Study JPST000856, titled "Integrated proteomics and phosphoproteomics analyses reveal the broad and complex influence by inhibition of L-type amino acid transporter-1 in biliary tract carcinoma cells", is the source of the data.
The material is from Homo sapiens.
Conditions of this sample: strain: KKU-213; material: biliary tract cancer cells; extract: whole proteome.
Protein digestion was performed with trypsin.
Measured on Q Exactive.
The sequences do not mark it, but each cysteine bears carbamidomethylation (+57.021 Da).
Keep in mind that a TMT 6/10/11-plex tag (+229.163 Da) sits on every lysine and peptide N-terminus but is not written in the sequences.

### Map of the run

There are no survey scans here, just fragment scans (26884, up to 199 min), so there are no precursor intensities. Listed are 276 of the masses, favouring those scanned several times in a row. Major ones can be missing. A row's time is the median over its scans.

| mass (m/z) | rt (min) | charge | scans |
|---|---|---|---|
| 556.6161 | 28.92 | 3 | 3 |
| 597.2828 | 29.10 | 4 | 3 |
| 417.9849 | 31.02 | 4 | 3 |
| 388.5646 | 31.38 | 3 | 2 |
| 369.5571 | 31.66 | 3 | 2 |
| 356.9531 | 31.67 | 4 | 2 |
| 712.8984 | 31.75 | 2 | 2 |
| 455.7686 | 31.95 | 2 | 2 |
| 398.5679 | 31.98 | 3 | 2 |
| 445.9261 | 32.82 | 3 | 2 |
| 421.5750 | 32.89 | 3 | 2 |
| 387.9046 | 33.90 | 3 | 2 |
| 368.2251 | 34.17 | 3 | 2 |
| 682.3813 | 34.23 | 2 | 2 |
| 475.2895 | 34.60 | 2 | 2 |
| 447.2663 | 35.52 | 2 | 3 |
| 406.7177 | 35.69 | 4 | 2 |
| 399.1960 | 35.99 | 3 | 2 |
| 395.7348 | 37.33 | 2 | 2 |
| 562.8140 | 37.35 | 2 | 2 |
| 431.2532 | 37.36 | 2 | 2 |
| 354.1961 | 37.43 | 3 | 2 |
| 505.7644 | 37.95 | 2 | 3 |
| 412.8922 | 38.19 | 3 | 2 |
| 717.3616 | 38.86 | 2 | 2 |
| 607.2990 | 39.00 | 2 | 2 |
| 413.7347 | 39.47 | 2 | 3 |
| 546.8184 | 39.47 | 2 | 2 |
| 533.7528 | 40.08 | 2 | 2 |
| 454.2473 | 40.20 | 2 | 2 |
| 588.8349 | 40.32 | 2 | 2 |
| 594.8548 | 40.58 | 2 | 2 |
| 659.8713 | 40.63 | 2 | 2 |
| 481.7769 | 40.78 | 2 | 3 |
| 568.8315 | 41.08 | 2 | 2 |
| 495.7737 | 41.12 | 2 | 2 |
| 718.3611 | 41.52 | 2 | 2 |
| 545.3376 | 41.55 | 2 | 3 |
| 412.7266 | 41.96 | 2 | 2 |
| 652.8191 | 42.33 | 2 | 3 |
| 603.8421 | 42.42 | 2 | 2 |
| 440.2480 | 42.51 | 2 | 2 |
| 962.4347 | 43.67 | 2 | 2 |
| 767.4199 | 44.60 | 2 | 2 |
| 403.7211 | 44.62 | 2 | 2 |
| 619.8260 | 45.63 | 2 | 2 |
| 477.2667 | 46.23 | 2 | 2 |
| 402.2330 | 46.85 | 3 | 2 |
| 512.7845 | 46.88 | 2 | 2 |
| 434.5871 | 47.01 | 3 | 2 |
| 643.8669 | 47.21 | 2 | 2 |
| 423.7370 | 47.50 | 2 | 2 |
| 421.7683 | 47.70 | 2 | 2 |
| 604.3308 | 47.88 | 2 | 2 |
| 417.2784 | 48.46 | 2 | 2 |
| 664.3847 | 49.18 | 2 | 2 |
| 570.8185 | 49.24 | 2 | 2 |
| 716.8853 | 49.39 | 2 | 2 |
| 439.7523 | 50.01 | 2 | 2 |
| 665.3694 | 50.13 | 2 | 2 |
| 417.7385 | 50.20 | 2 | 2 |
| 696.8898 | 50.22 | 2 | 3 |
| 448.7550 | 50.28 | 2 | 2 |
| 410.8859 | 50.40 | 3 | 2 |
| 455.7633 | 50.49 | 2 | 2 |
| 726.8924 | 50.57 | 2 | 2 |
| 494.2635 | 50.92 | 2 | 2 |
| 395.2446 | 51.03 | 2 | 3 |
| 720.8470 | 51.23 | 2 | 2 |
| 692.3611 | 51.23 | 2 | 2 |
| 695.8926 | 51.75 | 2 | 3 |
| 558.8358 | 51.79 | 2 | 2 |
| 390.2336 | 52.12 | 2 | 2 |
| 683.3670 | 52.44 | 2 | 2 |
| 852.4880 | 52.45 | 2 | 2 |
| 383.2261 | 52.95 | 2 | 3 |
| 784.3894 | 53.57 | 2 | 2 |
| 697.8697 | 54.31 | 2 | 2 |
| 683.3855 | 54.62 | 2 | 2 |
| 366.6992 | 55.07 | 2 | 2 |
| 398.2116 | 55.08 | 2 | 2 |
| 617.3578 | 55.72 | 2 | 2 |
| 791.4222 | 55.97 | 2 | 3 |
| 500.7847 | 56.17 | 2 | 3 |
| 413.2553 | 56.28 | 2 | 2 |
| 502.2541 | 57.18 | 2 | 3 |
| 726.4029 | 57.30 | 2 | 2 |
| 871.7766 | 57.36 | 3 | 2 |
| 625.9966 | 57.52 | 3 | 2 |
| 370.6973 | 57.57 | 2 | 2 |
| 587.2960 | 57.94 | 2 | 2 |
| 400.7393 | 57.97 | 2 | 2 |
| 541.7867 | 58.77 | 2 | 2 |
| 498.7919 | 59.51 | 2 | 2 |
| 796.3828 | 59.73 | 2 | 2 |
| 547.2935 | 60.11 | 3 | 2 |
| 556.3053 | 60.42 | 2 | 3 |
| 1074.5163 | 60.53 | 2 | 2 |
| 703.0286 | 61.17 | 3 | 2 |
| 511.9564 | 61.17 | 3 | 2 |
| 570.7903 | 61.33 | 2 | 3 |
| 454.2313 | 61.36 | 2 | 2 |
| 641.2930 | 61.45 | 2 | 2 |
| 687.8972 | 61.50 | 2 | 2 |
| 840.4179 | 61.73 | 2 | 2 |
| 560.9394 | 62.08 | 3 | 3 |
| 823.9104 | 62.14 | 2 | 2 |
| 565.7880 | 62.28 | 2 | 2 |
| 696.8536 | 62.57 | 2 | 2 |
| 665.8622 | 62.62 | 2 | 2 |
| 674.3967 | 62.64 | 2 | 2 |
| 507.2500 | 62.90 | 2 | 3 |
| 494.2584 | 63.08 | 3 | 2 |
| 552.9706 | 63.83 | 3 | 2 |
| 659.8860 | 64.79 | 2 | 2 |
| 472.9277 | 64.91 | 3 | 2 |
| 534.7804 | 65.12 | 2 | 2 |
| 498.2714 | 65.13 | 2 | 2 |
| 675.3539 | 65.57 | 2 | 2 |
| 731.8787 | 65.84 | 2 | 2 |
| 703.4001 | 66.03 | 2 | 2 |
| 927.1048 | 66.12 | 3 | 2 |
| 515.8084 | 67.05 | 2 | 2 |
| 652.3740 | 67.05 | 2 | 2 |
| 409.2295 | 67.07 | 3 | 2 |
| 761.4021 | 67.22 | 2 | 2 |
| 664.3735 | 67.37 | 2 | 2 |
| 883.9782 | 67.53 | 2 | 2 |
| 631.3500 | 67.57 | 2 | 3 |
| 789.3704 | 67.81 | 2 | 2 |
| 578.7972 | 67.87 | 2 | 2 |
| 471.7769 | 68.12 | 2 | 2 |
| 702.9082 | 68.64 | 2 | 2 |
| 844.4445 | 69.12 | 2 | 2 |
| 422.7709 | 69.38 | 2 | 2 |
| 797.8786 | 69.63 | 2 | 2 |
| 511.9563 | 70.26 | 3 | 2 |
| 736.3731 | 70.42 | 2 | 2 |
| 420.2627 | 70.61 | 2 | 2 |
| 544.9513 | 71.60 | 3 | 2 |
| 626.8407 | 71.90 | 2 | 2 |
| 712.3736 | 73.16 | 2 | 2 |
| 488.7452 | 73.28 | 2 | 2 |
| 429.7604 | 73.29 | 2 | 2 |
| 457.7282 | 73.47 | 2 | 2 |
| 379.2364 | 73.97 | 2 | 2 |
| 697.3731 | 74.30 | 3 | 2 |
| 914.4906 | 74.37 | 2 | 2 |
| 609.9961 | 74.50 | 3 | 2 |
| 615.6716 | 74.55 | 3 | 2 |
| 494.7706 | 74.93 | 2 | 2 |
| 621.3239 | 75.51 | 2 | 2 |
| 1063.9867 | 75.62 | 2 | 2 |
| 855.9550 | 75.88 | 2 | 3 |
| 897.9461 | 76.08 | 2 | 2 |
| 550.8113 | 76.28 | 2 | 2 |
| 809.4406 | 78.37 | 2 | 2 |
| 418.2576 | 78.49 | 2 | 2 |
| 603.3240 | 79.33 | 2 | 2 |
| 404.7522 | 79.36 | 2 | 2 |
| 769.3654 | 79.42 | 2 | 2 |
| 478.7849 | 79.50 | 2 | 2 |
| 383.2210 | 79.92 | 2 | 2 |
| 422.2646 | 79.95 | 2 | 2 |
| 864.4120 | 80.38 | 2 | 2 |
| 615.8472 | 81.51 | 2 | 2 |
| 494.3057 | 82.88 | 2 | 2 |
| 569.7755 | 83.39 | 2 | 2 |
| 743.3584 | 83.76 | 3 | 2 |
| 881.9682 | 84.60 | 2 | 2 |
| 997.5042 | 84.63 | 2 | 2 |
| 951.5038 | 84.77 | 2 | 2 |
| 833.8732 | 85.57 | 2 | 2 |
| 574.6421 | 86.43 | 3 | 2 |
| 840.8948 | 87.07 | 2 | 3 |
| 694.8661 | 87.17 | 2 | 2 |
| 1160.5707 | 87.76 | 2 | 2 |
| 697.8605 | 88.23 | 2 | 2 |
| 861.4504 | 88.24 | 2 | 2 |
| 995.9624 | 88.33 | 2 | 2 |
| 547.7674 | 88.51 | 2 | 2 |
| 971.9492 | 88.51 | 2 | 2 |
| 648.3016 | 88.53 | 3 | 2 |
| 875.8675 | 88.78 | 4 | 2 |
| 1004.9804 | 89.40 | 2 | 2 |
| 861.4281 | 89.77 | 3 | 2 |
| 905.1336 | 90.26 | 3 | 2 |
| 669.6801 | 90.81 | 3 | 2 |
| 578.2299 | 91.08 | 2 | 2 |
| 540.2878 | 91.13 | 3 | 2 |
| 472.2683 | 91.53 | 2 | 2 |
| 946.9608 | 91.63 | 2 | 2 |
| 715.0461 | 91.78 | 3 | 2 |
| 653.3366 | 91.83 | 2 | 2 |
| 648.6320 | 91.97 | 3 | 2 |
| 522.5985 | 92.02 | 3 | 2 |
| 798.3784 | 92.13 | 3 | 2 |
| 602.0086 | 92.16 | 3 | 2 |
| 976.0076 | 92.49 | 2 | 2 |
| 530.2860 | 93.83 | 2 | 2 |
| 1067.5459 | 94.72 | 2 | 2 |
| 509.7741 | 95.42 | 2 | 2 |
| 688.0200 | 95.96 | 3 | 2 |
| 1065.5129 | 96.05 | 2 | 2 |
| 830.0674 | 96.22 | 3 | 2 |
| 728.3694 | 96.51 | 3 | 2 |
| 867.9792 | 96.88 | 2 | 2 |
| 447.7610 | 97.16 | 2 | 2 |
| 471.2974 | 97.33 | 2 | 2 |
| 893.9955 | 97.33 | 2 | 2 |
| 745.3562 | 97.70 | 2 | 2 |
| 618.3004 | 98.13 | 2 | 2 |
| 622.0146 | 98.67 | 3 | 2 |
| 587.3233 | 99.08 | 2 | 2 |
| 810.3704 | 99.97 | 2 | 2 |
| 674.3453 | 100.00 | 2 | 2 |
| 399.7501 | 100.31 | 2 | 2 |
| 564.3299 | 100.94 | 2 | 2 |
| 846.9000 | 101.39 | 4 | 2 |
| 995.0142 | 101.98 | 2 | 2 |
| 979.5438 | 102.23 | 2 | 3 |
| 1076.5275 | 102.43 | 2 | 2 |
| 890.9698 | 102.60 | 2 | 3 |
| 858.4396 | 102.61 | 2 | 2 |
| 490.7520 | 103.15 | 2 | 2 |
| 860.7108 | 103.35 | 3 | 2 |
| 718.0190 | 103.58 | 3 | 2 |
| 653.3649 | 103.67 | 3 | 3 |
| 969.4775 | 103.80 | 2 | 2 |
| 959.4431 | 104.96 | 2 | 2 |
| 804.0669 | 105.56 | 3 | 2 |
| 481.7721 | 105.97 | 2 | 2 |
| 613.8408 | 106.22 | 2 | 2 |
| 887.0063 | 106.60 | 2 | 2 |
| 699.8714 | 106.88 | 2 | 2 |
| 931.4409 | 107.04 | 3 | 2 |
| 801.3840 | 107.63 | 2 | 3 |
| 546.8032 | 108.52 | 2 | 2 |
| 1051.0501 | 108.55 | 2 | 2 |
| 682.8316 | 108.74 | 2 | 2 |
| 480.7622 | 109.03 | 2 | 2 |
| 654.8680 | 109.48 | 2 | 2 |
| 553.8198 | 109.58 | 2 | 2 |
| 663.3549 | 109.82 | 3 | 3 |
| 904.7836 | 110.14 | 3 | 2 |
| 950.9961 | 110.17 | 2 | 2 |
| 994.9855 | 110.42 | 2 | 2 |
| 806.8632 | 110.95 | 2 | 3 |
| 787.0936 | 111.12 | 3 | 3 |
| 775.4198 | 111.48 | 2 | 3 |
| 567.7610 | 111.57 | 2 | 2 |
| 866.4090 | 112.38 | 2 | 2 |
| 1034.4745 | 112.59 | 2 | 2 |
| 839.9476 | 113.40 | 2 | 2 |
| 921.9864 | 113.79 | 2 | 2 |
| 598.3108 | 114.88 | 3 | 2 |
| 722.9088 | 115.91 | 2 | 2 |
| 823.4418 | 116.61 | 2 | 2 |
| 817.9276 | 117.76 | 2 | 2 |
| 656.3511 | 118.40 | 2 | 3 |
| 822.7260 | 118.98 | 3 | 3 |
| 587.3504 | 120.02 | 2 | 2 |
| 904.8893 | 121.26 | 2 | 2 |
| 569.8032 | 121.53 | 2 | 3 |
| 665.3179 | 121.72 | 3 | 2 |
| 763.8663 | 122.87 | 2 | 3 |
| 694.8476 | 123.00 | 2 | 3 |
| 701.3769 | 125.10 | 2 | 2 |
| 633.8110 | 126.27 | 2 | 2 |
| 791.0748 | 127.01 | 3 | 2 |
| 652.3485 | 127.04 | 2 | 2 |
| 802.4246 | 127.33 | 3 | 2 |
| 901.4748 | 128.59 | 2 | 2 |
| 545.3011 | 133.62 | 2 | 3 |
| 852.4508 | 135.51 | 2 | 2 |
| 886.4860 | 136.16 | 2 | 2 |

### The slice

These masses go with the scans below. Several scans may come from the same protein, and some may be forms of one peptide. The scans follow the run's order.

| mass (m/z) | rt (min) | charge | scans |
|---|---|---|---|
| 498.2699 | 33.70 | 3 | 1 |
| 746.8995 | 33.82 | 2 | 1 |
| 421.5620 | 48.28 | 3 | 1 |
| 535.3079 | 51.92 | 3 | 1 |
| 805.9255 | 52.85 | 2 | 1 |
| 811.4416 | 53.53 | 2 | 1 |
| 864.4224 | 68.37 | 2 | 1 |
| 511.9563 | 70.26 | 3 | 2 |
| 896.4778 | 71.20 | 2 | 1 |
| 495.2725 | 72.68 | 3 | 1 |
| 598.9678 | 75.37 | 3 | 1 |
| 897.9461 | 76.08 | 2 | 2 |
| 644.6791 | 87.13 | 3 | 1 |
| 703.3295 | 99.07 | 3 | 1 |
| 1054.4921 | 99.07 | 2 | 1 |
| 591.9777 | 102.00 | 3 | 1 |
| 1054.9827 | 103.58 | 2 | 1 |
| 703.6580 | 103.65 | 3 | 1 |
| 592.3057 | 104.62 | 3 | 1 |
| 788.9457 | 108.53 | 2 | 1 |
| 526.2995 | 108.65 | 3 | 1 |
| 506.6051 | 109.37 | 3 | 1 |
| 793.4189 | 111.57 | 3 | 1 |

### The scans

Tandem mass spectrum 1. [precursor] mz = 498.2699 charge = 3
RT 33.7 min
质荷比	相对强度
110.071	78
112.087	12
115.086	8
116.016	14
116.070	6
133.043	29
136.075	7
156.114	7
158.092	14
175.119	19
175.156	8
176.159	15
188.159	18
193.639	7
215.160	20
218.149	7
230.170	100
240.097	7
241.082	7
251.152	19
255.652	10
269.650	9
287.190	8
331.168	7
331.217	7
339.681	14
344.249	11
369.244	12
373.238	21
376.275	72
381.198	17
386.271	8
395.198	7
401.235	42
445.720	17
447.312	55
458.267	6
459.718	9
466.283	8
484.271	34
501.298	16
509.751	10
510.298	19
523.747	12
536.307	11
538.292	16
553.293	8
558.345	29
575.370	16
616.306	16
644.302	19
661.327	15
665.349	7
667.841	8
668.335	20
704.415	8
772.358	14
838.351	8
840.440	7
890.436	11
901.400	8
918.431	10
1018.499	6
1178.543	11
Best hit: RDCQEQAK, high, 99%
From: Nucleoprotein TPR (TPR, P12270)
Peak annotations: y_1 (376.275), y_2 (447.312), y_3 (575.370), y_4 (704.415), b_1 (386.271), b_1^2+ (193.639), b_2 (501.298), b_2^2+ (251.152), b_3 (661.327), b_3^2+ (331.168), b_4^2+ (395.198), b_5 (918.431), b_5^2+ (459.718), b_6^2+ (523.747), y_3-17 (558.345), b_2-17 (484.271), b_3-17 (644.302), b_4-17 (772.358), b_5-17 (901.400), a_5 (890.436), Imm-R-17 (112.087), Imm-C(cam) (133.043), cleaved tag (230.170)

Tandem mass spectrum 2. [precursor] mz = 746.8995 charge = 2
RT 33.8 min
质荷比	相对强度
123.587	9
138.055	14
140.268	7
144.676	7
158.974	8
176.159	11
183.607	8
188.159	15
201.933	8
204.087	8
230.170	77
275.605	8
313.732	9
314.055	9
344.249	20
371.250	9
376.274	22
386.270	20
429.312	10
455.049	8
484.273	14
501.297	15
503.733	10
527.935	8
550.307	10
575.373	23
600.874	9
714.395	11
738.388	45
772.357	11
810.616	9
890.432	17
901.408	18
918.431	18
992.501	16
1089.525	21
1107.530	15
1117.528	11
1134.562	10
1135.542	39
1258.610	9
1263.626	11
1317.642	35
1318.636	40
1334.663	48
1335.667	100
The same neutral mass as scan 1, in a different charge state and at about the same time. The peaks in common include scan 1's b_1, b_2, b_5, y_1 and y_3.
Best hit: RDCQEQAK, fairly high, 90%
From: Nucleoprotein TPR (TPR, P12270)
Peak annotations: y_1 (376.274), y_3 (575.373), y_6 (992.501), y_7 (1107.530), b_1 (386.270), b_2 (501.297), b_5 (918.431), b_7 (1117.528), y_7-18 (1089.525), b_2-17 (484.273), b_4-17 (772.357), b_5-17 (901.408), a_5 (890.432), parent-17^2+ (738.388), cleaved tag (230.170)

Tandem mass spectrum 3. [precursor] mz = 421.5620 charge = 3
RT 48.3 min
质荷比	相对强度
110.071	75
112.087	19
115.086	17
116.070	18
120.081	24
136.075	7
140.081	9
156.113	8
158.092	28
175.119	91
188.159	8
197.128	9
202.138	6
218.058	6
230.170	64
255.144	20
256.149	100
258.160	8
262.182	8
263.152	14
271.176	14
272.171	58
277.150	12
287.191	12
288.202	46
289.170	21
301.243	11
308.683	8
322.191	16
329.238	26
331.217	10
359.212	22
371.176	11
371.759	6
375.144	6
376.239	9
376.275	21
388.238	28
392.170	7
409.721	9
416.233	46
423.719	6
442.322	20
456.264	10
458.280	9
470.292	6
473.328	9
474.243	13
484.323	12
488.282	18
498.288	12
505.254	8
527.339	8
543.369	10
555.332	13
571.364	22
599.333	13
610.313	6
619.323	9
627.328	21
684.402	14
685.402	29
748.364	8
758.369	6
Best hit: EREMAEIR, high, 99%
From: Lamin-B1 (LMNB1, P20700)
Peak annotations: y_1 (175.119), y_2 (288.202), y_4 (488.282), y_5 (619.323), y_6 (748.364), b_1 (359.212), b_2^2+ (258.160), b_5^2+ (423.719), y_1-17 (158.092), y_2-17 (271.176), b_2-17 (498.288), b_3-17 (627.328), b_4-17 (758.369), a_1 (331.217), Imm-R-17 (112.087), cleaved tag (230.170)

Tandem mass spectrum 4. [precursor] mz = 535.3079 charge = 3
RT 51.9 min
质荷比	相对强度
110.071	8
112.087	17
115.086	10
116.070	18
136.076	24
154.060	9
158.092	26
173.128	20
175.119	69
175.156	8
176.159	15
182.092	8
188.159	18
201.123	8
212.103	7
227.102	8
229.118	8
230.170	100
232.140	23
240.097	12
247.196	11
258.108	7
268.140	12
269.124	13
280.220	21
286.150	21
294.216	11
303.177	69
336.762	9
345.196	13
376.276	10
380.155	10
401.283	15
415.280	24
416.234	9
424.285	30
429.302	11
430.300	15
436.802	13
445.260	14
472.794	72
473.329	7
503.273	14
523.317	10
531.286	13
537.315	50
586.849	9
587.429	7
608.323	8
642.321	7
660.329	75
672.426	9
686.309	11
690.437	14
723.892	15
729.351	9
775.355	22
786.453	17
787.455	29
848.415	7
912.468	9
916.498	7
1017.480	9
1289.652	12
Best hit: KLEN(deam)EVEQR, high, 99%
From: Nucleoprotein TPR (TPR, P12270)
Peak annotations: y_1 (175.119), y_2 (303.177), y_4 (531.286), y_5 (660.329), y_6 (775.355), y_8 (1017.480), b_1 (587.429), b_1^2+ (294.216), b_3^2+ (415.280), b_4^2+ (472.794), b_5^2+ (537.315), b_6^2+ (586.849), y_1-17 (158.092), y_2-17 (286.150), y_5-18 (642.321), internal EV-28 (201.123), internal EV (229.118), internal EQ-18 (240.097), internal EQ (258.108), Imm-R-17 (112.087), cleaved tag (230.170)

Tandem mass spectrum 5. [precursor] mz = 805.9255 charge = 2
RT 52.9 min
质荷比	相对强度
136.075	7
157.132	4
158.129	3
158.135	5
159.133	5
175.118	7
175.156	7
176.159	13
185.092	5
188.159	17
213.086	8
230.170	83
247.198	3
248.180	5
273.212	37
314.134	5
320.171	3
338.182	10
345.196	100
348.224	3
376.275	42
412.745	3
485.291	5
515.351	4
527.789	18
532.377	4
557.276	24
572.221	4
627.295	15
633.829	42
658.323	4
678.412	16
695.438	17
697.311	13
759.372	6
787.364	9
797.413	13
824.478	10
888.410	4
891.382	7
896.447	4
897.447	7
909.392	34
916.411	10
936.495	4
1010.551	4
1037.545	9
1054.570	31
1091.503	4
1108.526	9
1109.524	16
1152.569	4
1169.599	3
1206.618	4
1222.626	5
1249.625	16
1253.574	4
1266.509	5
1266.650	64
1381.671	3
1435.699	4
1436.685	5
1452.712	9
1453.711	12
Best hit: DPDTEEYRK, high, 99%
From: Nucleoprotein TPR (TPR, P12270)
Peak annotations: y_1 (376.275), y_2 (532.377), y_3 (695.438), y_4 (824.478), y_4^2+ (412.745), y_6 (1054.570), y_6^2+ (527.789), y_7 (1169.599), y_8 (1266.650), y_8^2+ (633.829), b_1 (345.196), b_3 (557.276), b_4 (658.323), b_5 (787.364), b_6 (916.411), y_2-17 (515.351), y_3-17 (678.412), y_5-17 (936.495), y_6-17 (1037.545), y_7-17 (1152.569), y_8-17 (1249.625), a_5 (759.372), a_6 (888.410), parent-17^2+ (797.413), internal PD-28 (185.092), internal PD (213.086), internal PDT (314.134), internal YR (320.171), internal PDTEE (572.221), Imm-Y (136.075), cleaved tag (230.170)

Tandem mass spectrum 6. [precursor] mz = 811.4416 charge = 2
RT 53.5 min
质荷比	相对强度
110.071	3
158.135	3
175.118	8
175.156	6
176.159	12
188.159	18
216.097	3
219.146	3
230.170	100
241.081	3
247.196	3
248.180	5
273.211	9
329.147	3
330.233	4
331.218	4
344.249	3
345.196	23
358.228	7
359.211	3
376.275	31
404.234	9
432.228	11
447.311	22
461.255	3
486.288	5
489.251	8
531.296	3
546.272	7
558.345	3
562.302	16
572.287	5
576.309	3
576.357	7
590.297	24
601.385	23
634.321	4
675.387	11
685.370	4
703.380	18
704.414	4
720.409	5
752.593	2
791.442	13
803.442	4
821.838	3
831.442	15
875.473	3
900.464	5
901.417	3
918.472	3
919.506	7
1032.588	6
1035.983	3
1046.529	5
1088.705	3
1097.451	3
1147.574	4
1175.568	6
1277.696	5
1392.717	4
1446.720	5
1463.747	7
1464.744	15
Best hit: DSGTLQSQEAK, high, 99%
From: WASH complex subunit 2A (WASHC2A, Q641Q2) (or a close relative)
Peak annotations: y_1 (376.275), y_2 (447.311), y_3 (576.357), y_4 (704.414), y_5 (791.442), y_6 (919.506), y_7 (1032.588), y_10 (1277.696), b_1 (345.196), b_2 (432.228), b_3 (489.251), b_4 (590.297), b_5 (703.380), b_6 (831.442), b_7 (918.472), b_8 (1046.529), b_9 (1175.568), y_3-18 (558.345), b_4-18 (572.287), b_5-18 (685.370), b_7-18 (900.464), a_2 (404.234), a_3 (461.255), a_4 (562.302), a_5 (675.387), a_6 (803.442), a_9 (1147.574), internal QS (216.097), internal QEA (329.147), cleaved tag (230.170)

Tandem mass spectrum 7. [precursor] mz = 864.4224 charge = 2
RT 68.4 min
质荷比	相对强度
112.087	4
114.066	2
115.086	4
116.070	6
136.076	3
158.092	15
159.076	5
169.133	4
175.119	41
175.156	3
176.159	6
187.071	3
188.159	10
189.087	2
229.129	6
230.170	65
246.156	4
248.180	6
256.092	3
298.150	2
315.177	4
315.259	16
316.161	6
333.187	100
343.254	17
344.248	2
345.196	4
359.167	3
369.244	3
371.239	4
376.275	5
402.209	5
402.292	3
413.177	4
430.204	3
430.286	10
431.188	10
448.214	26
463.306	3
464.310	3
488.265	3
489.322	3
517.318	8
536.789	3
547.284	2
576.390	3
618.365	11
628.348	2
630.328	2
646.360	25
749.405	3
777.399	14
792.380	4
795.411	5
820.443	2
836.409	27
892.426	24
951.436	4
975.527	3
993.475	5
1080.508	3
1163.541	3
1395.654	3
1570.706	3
Best hit: LSSEMN(deam)TSTVN(deam)SAR, high, 99%
From: Lamin-B1 (LMNB1, P20700)
Peak annotations: y_1 (175.119), y_2 (246.156), y_3 (333.187), y_4 (448.214), y_5 (547.284), y_8 (836.409), y_9 (951.436), b_1 (343.254), b_2 (430.286), b_3 (517.318), b_4 (646.360), b_5 (777.399), b_6 (892.426), b_7 (993.475), b_8 (1080.508), b_11 (1395.654), y_1-17 (158.092), y_2-17 (229.129), y_3-18 (315.177), y_3-17 (316.161), y_4-18 (430.204), y_4-17 (431.188), b_4-18 (628.348), b_9-18 (1163.541), a_1 (315.259), a_2 (402.292), a_3 (489.322), a_4 (618.365), a_5 (749.405), internal SA (159.076), internal TS (189.087), Imm-R-17 (112.087), cleaved tag (230.170)

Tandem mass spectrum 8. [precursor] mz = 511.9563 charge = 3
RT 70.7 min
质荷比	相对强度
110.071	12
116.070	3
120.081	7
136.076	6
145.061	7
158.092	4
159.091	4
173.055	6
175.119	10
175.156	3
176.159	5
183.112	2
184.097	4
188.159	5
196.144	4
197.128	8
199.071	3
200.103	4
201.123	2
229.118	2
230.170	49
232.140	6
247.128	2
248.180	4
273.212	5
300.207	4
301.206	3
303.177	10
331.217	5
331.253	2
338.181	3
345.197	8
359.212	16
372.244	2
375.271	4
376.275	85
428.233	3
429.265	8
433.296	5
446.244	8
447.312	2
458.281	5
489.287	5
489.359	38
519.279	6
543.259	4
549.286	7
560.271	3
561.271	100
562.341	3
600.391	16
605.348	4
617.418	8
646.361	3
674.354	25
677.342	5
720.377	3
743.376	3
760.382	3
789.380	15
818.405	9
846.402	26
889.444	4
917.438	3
Best hit: ESDLN(deam)GAQIK, high, 99%
From: Lamin-B1 (LMNB1, P20700)
Peak annotations: y_1 (376.275), y_2 (489.359), y_3 (617.418), b_1 (359.212), b_2 (446.244), b_3 (561.271), b_4 (674.354), b_5 (789.380), b_6 (846.402), b_7 (917.438), y_3-17 (600.391), b_2-18 (428.233), b_3-18 (543.259), a_1 (331.217), a_4 (646.361), a_6 (818.405), a_7 (889.444), internal N(deam)G-28 (145.061), internal N(deam)G (173.055), internal AQ (200.103), internal DL-28 (201.123), internal DL (229.118), cleaved tag (230.170)

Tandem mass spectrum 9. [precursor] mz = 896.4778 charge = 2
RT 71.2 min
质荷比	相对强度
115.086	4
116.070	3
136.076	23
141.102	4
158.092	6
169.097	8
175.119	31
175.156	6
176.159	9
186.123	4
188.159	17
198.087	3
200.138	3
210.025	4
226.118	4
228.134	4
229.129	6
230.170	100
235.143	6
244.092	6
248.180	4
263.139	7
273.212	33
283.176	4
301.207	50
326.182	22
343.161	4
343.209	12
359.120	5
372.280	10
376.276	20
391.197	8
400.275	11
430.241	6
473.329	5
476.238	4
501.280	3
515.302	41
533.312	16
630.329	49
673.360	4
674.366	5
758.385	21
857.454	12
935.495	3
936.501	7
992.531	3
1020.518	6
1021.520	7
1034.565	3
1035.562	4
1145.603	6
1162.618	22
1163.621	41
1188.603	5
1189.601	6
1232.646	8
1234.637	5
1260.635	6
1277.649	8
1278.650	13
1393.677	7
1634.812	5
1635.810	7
Best hit: AVDN(deam)QVYVATASPAR, high, 99%
From: Omega-amidase NIT2 (NIT2, Q9NQR4)
Peak annotations: y_1 (175.119), y_3 (343.209), y_4 (430.241), y_5 (501.280), y_7 (673.360), y_9 (935.495), y_10 (1034.565), y_11 (1162.618), y_12 (1277.649), b_1 (301.207), b_2 (400.275), b_3 (515.302), b_4 (630.329), b_5 (758.385), b_6 (857.454), b_7 (1020.518), y_1-17 (158.092), y_2-17 (229.129), y_3-17 (326.182), y_11-17 (1145.603), a_1 (273.212), a_2 (372.280), internal PA-28 (141.102), internal PA (169.097), internal QV-28 (200.138), internal QV (228.134), internal VY-28 (235.143), internal N(deam)Q (244.092), internal VY (263.139), internal N(deam)QV (343.161), internal DN(deam)Q (359.120), internal QVY (391.197), Imm-Y (136.076), cleaved tag (230.170), b_7 13C (1021.520), y_10 13C (1035.562), y_12 13C (1278.650)

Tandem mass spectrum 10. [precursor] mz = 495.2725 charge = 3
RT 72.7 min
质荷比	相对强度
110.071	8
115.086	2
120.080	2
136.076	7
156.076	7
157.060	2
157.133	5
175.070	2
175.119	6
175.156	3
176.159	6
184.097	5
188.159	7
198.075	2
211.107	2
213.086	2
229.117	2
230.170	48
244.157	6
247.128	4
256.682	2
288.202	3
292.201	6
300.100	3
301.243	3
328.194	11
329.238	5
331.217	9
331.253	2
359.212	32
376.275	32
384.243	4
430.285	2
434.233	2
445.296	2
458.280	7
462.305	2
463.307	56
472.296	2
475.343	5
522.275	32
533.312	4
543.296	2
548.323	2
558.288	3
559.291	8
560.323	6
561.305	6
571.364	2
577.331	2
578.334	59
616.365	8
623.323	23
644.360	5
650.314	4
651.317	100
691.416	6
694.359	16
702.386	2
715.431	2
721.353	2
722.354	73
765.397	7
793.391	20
Best hit: EYEAALN(deam)SK, high, 99%
From: Lamin-B1 (LMNB1, P20700)
Peak annotations: y_1 (376.275), y_2 (463.307), y_3 (578.334), y_4 (691.416), b_1 (359.212), b_2 (522.275), b_3 (651.317), b_4 (722.354), b_5 (793.391), y_2-18 (445.296), y_3-18 (560.323), y_3-17 (561.305), a_1 (331.217), a_3 (623.323), a_4 (694.359), a_5 (765.397), internal LN(deam) (229.117), Imm-Y (136.076), cleaved tag (230.170)

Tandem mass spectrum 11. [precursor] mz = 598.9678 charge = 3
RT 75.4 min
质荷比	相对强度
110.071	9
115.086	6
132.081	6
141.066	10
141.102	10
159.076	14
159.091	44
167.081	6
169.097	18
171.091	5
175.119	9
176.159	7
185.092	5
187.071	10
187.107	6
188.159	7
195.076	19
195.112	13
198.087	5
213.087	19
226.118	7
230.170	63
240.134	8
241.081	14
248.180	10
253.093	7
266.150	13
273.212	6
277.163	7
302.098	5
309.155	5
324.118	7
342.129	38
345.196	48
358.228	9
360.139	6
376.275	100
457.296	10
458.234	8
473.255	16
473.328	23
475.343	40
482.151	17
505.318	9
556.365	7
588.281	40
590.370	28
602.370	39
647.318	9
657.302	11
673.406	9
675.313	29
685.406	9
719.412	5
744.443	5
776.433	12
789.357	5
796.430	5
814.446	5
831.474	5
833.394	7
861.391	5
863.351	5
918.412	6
Best hit: N(deam)QN(deam)SWGTGEDVK, high, 98%
From: Lamin-B1 (LMNB1, P20700)
Peak annotations: y_1 (376.275), y_2 (475.343), y_3 (590.370), y_4 (719.412), y_5 (776.433), b_1 (345.196), b_2 (473.255), b_3 (588.281), b_4 (675.313), b_5 (861.391), b_6 (918.412), b_4-18 (657.302), a_4 (647.318), a_5 (833.394), internal GT-18 (141.066), internal GT (159.076), internal GE (187.071), internal GED (302.098), Imm-W (159.091), cleaved tag (230.170)

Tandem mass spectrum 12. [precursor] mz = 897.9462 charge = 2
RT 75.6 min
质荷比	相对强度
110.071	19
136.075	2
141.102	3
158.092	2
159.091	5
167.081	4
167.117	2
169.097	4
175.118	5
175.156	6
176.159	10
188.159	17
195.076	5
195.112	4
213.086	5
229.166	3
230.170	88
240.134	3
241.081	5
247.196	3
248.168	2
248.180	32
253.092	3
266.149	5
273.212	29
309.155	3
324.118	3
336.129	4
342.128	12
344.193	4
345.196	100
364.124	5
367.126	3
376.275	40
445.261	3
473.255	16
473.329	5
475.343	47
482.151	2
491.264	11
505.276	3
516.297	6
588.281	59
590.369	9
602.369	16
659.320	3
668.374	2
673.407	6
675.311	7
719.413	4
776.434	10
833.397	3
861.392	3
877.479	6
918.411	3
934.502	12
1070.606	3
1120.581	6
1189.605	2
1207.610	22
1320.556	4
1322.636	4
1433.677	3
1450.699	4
The same neutral mass as scan 11, in a different charge state and at about the same time. The peaks in common include that scan's b_4, b_5, b_6, y_1, y_2, y_3, y_4 and y_5.
Best hit: N(deam)QN(deam)SWGTGEDVK, high, 99%
From: Lamin-B1 (LMNB1, P20700)
Peak annotations: y_1 (376.275), y_2 (475.343), y_3 (590.369), y_4 (719.413), y_5 (776.434), y_6 (877.479), y_7 (934.502), y_8 (1120.581), y_9 (1207.610), y_10 (1322.636), y_11 (1450.699), b_1 (345.196), b_2 (473.255), b_3 (588.281), b_4 (675.311), b_5 (861.392), b_6 (918.411), b_10 (1320.556), y_9-18 (1189.605), y_11-17 (1433.677), a_2 (445.261), a_5 (833.397), Imm-W (159.091), cleaved tag (230.170)

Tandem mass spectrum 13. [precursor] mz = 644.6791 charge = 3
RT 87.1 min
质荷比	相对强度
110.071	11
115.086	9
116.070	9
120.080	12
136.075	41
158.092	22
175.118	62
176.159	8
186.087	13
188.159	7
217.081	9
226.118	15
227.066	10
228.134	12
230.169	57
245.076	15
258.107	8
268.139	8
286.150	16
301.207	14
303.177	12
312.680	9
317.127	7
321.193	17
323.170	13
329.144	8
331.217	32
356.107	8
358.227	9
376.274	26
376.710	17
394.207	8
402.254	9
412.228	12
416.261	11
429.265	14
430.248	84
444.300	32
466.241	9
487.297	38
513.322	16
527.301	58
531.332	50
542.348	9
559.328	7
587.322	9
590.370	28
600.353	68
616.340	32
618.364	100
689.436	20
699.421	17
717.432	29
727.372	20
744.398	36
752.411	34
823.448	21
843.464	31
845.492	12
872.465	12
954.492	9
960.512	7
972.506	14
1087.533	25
Best hit: TLSSVQN(deam)EVQEALQR, high, 99%
From: Nucleoprotein TPR (TPR, P12270)
Peak annotations: y_1 (175.118), y_2 (303.177), y_3 (416.261), y_4 (487.297), y_5 (616.340), y_6 (744.398), y_7 (843.464), y_8 (972.506), y_9 (1087.533), b_1 (331.217), b_2 (444.300), b_3 (531.332), b_4 (618.364), b_5 (717.432), b_6 (845.492), b_7 (960.512), y_1-17 (158.092), y_2-17 (286.150), y_6-17 (727.372), y_8-18 (954.492), b_3-18 (513.322), b_4-18 (600.353), b_5-18 (699.421), a_4 (590.370), a_5 (689.436), internal N(deam)E-28 (217.081), internal N(deam)E-18 (227.066), internal VQ (228.134), internal N(deam)E (245.076), internal QE (258.107), internal QEA (329.144), cleaved tag (230.169)

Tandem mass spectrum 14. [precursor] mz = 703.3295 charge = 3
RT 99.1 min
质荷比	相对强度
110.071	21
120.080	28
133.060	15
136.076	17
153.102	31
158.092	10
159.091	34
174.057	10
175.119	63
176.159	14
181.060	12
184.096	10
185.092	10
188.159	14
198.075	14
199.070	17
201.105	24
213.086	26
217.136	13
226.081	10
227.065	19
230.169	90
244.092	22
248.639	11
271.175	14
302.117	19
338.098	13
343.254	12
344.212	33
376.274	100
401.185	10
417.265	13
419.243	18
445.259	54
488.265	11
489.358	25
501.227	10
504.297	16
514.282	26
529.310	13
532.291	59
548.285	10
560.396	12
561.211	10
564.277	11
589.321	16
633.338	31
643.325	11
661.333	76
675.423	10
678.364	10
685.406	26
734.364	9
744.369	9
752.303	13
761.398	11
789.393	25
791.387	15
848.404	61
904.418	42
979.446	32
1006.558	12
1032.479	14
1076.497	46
Best hit: NTSEQDQPMGGWEMIR, high, 99%
From: Lamin-B1 (LMNB1, P20700)
Peak annotations: y_1 (175.119), y_3 (419.243), y_4 (548.285), y_5 (734.364), y_6 (791.387), y_7 (848.404), y_8 (979.446), y_9 (1076.497), b_1 (344.212), b_2 (445.259), b_3 (532.291), b_4 (661.333), b_5 (789.393), b_6 (904.418), b_7 (1032.479), y_1-17 (158.092), y_2-17 (271.175), b_3-18 (514.282), b_4-18 (643.325), a_2 (417.265), a_3 (504.297), a_4 (633.338), a_5 (761.398), internal QD (244.092), Imm-W (159.091), cleaved tag (230.169)

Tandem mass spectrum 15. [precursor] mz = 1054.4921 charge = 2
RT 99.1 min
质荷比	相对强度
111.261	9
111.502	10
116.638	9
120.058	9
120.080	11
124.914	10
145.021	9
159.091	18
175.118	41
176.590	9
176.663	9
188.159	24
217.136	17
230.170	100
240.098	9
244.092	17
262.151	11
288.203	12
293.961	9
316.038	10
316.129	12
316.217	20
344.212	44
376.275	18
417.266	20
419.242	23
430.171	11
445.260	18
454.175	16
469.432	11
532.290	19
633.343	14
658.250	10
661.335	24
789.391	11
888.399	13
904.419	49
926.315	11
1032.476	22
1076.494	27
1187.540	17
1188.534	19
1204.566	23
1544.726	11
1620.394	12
The same neutral mass as scan 14, at another charge and at about the same time. The peaks in common include scan 14's b_3, b_4, b_5, b_6, b_7, y_1, y_3 and y_9.
Best hit: NTSEQDQPMGGWEMIR, high, 99%
From: Lamin-B1 (LMNB1, P20700)
Peak annotations: y_1 (175.118), y_2 (288.203), y_3 (419.242), y_9 (1076.494), y_10 (1204.566), b_1 (344.212), b_2 (445.260), b_3 (532.290), b_4 (661.335), b_5 (789.391), b_6 (904.419), b_7 (1032.476), y_10-17 (1187.540), a_1 (316.217), a_2 (417.266), a_4 (633.343), internal QD (244.092), internal WE (316.129), internal GGWE (430.171), Imm-W (159.091), cleaved tag (230.170), y_10-17 13C (1188.534)

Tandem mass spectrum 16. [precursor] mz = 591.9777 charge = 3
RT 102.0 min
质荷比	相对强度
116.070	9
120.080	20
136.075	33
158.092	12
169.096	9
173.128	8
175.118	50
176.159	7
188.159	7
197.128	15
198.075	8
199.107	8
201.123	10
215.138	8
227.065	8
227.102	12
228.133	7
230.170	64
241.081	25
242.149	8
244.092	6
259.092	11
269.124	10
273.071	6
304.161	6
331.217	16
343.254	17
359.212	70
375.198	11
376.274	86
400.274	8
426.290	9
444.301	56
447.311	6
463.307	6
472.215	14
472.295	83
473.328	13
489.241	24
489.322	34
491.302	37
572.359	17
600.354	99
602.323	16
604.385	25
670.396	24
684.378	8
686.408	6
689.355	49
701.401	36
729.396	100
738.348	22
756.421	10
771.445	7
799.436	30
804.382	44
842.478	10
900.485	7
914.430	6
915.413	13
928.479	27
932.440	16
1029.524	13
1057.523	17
Best hit: ELQELQDSLNAER, high, 99%
From: Nucleoprotein TPR (TPR, P12270)
Peak annotations: y_1 (175.118), y_2 (304.161), y_3 (375.198), y_4 (489.241), y_5 (602.323), y_6 (689.355), y_7 (804.382), y_8 (932.440), b_1 (359.212), b_2 (472.295), b_3 (600.354), b_4 (729.396), b_5 (842.478), y_1-17 (158.092), y_4-17 (472.215), y_8-18 (914.430), y_8-17 (915.413), a_1 (331.217), a_2 (444.301), a_3 (572.359), a_4 (701.401), internal SL-28 (173.128), internal SL (201.123), internal LN (228.133), internal LQ (242.149), internal QD (244.092), cleaved tag (230.170)

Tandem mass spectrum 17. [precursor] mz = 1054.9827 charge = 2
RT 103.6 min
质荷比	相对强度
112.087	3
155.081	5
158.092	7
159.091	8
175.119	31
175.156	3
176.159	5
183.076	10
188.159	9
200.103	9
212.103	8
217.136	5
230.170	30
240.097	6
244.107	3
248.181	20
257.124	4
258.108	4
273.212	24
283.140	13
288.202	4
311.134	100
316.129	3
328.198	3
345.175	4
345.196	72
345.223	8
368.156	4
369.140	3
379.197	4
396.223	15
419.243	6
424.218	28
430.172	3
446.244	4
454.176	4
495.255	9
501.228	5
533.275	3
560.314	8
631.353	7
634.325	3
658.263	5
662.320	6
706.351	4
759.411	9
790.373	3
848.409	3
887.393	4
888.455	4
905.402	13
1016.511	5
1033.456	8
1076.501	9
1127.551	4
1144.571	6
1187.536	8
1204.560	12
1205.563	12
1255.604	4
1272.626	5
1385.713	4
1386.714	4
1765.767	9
Against scan 15, the neutral mass is about 0.98 Da heavier. The peaks in common include that scan's y_1, y_2, y_3, y_9 and y_10. Moved by the same mass: that scan's b_1 to 345.196, b_2 to 446.244, b_3 to 533.275, b_4 to 662.320, b_5 to 790.373.
Best hit: N(deam)TSEQDQPMGGWEMIR, high, 99%
From: Lamin-B1 (LMNB1, P20700)
Peak annotations: y_1 (175.119), y_2 (288.202), y_3 (419.243), y_7 (848.409), y_9 (1076.501), y_10 (1204.560), b_1 (345.196), b_2 (446.244), b_3 (533.275), b_4 (662.320), b_5 (790.373), b_6 (905.402), b_7 (1033.456), y_1-17 (158.092), y_10-17 (1187.536), b_6-18 (887.393), a_4 (634.325), internal GGWE (430.172), internal PMGGWE (658.263), Imm-R-17 (112.087), Imm-W (159.091), cleaved tag (230.170), y_10 13C (1205.563)

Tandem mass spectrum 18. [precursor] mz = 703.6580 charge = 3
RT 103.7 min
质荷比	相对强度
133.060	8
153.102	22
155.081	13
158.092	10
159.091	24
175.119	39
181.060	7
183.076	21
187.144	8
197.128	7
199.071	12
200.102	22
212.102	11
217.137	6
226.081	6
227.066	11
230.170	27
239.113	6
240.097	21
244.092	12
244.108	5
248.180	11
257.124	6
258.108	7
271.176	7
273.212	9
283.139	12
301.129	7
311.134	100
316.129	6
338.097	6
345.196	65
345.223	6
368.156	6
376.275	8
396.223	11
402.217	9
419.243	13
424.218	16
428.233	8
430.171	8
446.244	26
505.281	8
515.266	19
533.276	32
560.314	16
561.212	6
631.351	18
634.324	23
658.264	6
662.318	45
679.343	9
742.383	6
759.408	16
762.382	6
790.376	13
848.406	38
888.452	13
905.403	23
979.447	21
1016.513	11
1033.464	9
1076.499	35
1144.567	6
Same neutral mass as scan 17, in a different charge state and at about the same time. Shared peaks include that scan's b_4, b_5, b_6, b_7, y_1, y_3, y_7 and y_9.
Best hit: N(deam)TSEQDQPMGGWEMIR, high, 99%
From: Lamin-B1 (LMNB1, P20700)
Peak annotations: y_1 (175.119), y_3 (419.243), y_7 (848.406), y_8 (979.447), y_9 (1076.499), b_1 (345.196), b_2 (446.244), b_3 (533.276), b_4 (662.318), b_5 (790.376), b_6 (905.403), b_7 (1033.464), y_1-17 (158.092), y_2-17 (271.176), y_3-17 (402.217), b_2-18 (428.233), b_3-18 (515.266), a_3 (505.281), a_4 (634.324), a_5 (762.382), internal EQ-18 (240.097), internal QD (244.092), internal GW (244.108), internal EQ (258.108), internal GGW (301.129), internal WE (316.129), internal GGWE (430.171), internal PMGGWE (658.264), Imm-W (159.091), cleaved tag (230.170)

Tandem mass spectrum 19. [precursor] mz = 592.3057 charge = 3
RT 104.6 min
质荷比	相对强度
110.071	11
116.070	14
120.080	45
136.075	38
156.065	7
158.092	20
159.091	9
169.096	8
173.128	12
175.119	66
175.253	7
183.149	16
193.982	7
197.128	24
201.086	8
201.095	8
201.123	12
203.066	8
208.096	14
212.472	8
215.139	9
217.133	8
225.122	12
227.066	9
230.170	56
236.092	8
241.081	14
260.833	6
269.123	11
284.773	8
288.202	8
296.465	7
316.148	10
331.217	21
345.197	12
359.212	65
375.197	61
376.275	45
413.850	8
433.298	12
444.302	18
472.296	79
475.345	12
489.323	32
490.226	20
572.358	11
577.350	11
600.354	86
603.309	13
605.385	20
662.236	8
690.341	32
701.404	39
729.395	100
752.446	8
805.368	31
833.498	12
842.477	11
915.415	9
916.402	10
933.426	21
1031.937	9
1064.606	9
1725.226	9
Compared with scan 16, this peptide measures about 0.98 Da heavier. The peaks in common include scan 16's b_1, b_2, b_3, b_4, b_5, y_1 and y_3. Shifted by that mass: that scan's y_4 to 490.226, y_5 to 603.309, y_6 to 690.341, y_7 to 805.368, y_8 to 933.426.
Best hit: ELQELQDSLN(deam)AER, high, 99%
From: Nucleoprotein TPR (TPR, P12270)
Peak annotations: y_1 (175.119), y_3 (375.197), y_4 (490.226), y_5 (603.309), y_6 (690.341), y_7 (805.368), y_8 (933.426), b_1 (359.212), b_2 (472.296), b_3 (600.354), b_4 (729.395), b_5 (842.477), y_1-17 (158.092), y_8-18 (915.415), y_8-17 (916.402), a_1 (331.217), a_2 (444.302), a_3 (572.358), a_4 (701.404), internal SL-28 (173.128), internal AE (201.086), internal SL (201.123), internal DS (203.066), internal DSL (316.148), cleaved tag (230.170)

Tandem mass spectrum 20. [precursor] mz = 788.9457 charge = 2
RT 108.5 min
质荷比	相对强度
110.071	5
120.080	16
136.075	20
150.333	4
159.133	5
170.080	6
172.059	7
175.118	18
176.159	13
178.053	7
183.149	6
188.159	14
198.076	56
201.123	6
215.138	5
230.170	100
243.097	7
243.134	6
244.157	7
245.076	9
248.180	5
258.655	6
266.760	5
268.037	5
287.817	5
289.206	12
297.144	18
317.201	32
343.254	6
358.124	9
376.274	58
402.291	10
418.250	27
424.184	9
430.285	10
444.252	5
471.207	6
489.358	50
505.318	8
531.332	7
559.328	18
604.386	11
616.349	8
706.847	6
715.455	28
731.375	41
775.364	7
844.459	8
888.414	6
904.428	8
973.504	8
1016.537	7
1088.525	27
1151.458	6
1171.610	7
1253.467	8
Best hit: SLEGDLEDLK, high, 99%
From: Lamin-B1 (LMNB1, P20700)
Peak annotations: y_1 (376.274), y_2 (489.358), y_3 (604.386), b_1 (317.201), b_2 (430.285), b_3 (559.328), b_4 (616.349), b_5 (731.375), b_6 (844.459), b_7 (973.504), b_8 (1088.525), a_1 (289.206), a_2 (402.291), a_3 (531.332), cleaved tag (230.170)

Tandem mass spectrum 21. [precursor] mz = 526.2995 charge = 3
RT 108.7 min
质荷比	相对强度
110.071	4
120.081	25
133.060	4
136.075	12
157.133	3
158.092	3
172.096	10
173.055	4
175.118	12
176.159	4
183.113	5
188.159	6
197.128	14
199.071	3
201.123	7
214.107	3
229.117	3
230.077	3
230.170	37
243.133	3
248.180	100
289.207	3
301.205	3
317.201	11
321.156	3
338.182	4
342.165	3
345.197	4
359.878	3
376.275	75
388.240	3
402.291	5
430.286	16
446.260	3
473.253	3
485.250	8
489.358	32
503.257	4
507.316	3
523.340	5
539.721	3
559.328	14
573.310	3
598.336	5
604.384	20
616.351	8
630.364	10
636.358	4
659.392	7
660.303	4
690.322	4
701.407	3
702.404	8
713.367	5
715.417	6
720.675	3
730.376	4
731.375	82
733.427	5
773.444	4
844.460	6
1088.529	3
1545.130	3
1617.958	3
Same neutral mass as scan 20, at another charge and at about the same time. Shared peaks include that scan's b_3, b_4, b_5, b_6, b_8, y_1, y_2 and y_3.
Best hit: SLEGDLEDLK, high, 99%
From: Lamin-B1 (LMNB1, P20700)
Peak annotations: y_1 (376.275), y_2 (489.358), y_3 (604.384), y_4 (733.427), b_1 (317.201), b_2 (430.286), b_3 (559.328), b_4 (616.351), b_5 (731.375), b_6 (844.460), b_8 (1088.529), y_4-18 (715.417), b_4-18 (598.336), b_5-18 (713.367), a_1 (289.207), a_2 (402.291), internal GD (173.055), internal DL-28 (201.123), internal DL (229.117), internal LE (243.133), cleaved tag (230.170)

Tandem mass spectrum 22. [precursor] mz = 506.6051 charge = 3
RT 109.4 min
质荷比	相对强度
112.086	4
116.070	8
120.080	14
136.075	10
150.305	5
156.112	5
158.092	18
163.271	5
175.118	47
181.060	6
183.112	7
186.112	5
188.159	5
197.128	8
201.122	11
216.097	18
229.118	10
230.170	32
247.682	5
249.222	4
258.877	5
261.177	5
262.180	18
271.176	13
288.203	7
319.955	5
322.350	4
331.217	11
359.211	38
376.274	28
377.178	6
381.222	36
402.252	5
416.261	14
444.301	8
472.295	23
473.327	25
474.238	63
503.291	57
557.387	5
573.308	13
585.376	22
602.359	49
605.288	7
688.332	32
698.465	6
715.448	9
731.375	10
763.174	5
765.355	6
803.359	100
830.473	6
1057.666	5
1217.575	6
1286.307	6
Best hit: EDVDDLVSQLR, high, 99%
From: Nucleoprotein TPR (TPR, P12270)
Peak annotations: y_1 (175.118), y_2 (288.203), y_3 (416.261), y_4 (503.291), y_5 (602.359), y_6 (715.448), y_7 (830.473), b_1 (359.211), b_2 (474.238), b_3 (573.308), b_4 (688.332), b_5 (803.359), y_1-17 (158.092), y_2-17 (271.176), a_1 (331.217), internal DL-28 (201.122), internal SQ (216.097), internal DL (229.118), Imm-R-17 (112.086), cleaved tag (230.170)

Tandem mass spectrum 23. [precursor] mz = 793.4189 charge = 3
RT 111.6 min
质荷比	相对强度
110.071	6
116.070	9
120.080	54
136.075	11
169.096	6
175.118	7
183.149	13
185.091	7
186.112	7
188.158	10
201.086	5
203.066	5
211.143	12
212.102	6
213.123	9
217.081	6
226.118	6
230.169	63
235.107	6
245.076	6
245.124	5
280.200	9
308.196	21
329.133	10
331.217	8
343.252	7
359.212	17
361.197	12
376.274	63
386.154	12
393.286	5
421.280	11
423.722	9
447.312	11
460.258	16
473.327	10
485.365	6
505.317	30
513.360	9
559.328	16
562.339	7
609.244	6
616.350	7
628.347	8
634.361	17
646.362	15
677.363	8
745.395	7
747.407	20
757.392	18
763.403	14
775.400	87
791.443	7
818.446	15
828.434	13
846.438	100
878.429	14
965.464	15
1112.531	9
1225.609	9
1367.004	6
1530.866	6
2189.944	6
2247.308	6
Best hit: ETVSEAPPLLFSDEEEK, high, 99%
From: WASH complex subunit 2A (WASHC2A, Q641Q2) (or a close relative)
Peak annotations: y_1 (376.274), y_2 (505.317), y_3 (634.361), y_4 (763.403), y_5 (878.429), y_6 (965.464), y_7 (1112.531), y_8 (1225.609), b_1 (359.212), b_2 (460.258), b_3 (559.328), b_4 (646.362), b_5 (775.400), b_6 (846.438), y_3-18 (616.350), y_4-18 (745.395), b_4-18 (628.347), b_5-18 (757.392), b_6-18 (828.434), a_1 (331.217), a_5 (747.407), a_6 (818.446), internal AP (169.096), internal PL-28 (183.149), internal EA (201.086), internal SD (203.066), internal PL (211.143), internal SE (217.081), internal FS (235.107), internal DE (245.076), internal PPL (308.196), internal PPLL (421.280), Imm-F (120.080), cleaved tag (230.169)

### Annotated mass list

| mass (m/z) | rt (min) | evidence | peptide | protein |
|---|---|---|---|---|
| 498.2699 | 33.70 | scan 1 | RDCQEQAK | TPR |
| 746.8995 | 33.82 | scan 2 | RDCQEQAK | TPR |
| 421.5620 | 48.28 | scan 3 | EREMAEIR | LMNB1 |
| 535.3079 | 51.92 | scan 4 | KLEN(deam)EVEQR | TPR |
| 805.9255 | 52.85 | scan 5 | DPDTEEYRK | TPR |
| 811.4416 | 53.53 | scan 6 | DSGTLQSQEAK | WASHC2A (or a close relative) |
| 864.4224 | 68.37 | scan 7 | LSSEMN(deam)TSTVN(deam)SAR | LMNB1 |
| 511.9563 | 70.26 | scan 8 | ESDLN(deam)GAQIK | LMNB1 |
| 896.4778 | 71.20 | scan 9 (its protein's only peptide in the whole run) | AVDN(deam)QVYVATASPAR | NIT2 (rests on one peptide) |
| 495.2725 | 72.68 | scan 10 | EYEAALN(deam)SK | LMNB1 |
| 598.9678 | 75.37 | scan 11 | N(deam)QN(deam)SWGTGEDVK | LMNB1 |
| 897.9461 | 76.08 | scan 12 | N(deam)QN(deam)SWGTGEDVK | LMNB1 |
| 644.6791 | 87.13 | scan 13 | TLSSVQN(deam)EVQEALQR | TPR |
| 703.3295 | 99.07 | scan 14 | NTSEQDQPMGGWEMIR | LMNB1 |
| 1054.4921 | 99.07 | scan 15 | NTSEQDQPMGGWEMIR | LMNB1 |
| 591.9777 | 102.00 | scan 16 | ELQELQDSLNAER | TPR |
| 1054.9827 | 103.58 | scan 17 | N(deam)TSEQDQPMGGWEMIR | LMNB1 |
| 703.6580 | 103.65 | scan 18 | N(deam)TSEQDQPMGGWEMIR | LMNB1 |
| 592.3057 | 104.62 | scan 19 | ELQELQDSLN(deam)AER | TPR |
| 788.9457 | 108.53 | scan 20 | SLEGDLEDLK | LMNB1 |
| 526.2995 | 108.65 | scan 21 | SLEGDLEDLK | LMNB1 |
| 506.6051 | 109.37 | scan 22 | EDVDDLVSQLR | TPR |
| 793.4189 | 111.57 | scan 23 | ETVSEAPPLLFSDEEEK | WASHC2A (or a close relative) |

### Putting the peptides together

- Scans 1, 2, 4, 5, 13, 16, 19 and 22: 6 peptides of Nucleoprotein TPR (TPR, P12270). These scans cover residues 854-862, 932-942, 1039-1053, 1066-1073, 1234-1246 and 1348-1356 of its 2363 residues.
- Scans 3, 7, 8, 10, 11, 12, 14, 15, 17, 18, 20 and 21: 7 peptides of Lamin-B1 (LMNB1, P20700). These scans cover residues 125-134, 137-145, 158-167, 277-290, 343-350, 458-473 and 517-528 of its 586 residues.
- Scans 6 and 23: 2 peptides of WASH complex subunit 2A (WASHC2A, Q641Q2). These scans cover residues 647-657 and 717-733 of its 1341 residues. Each could also come from a close relative.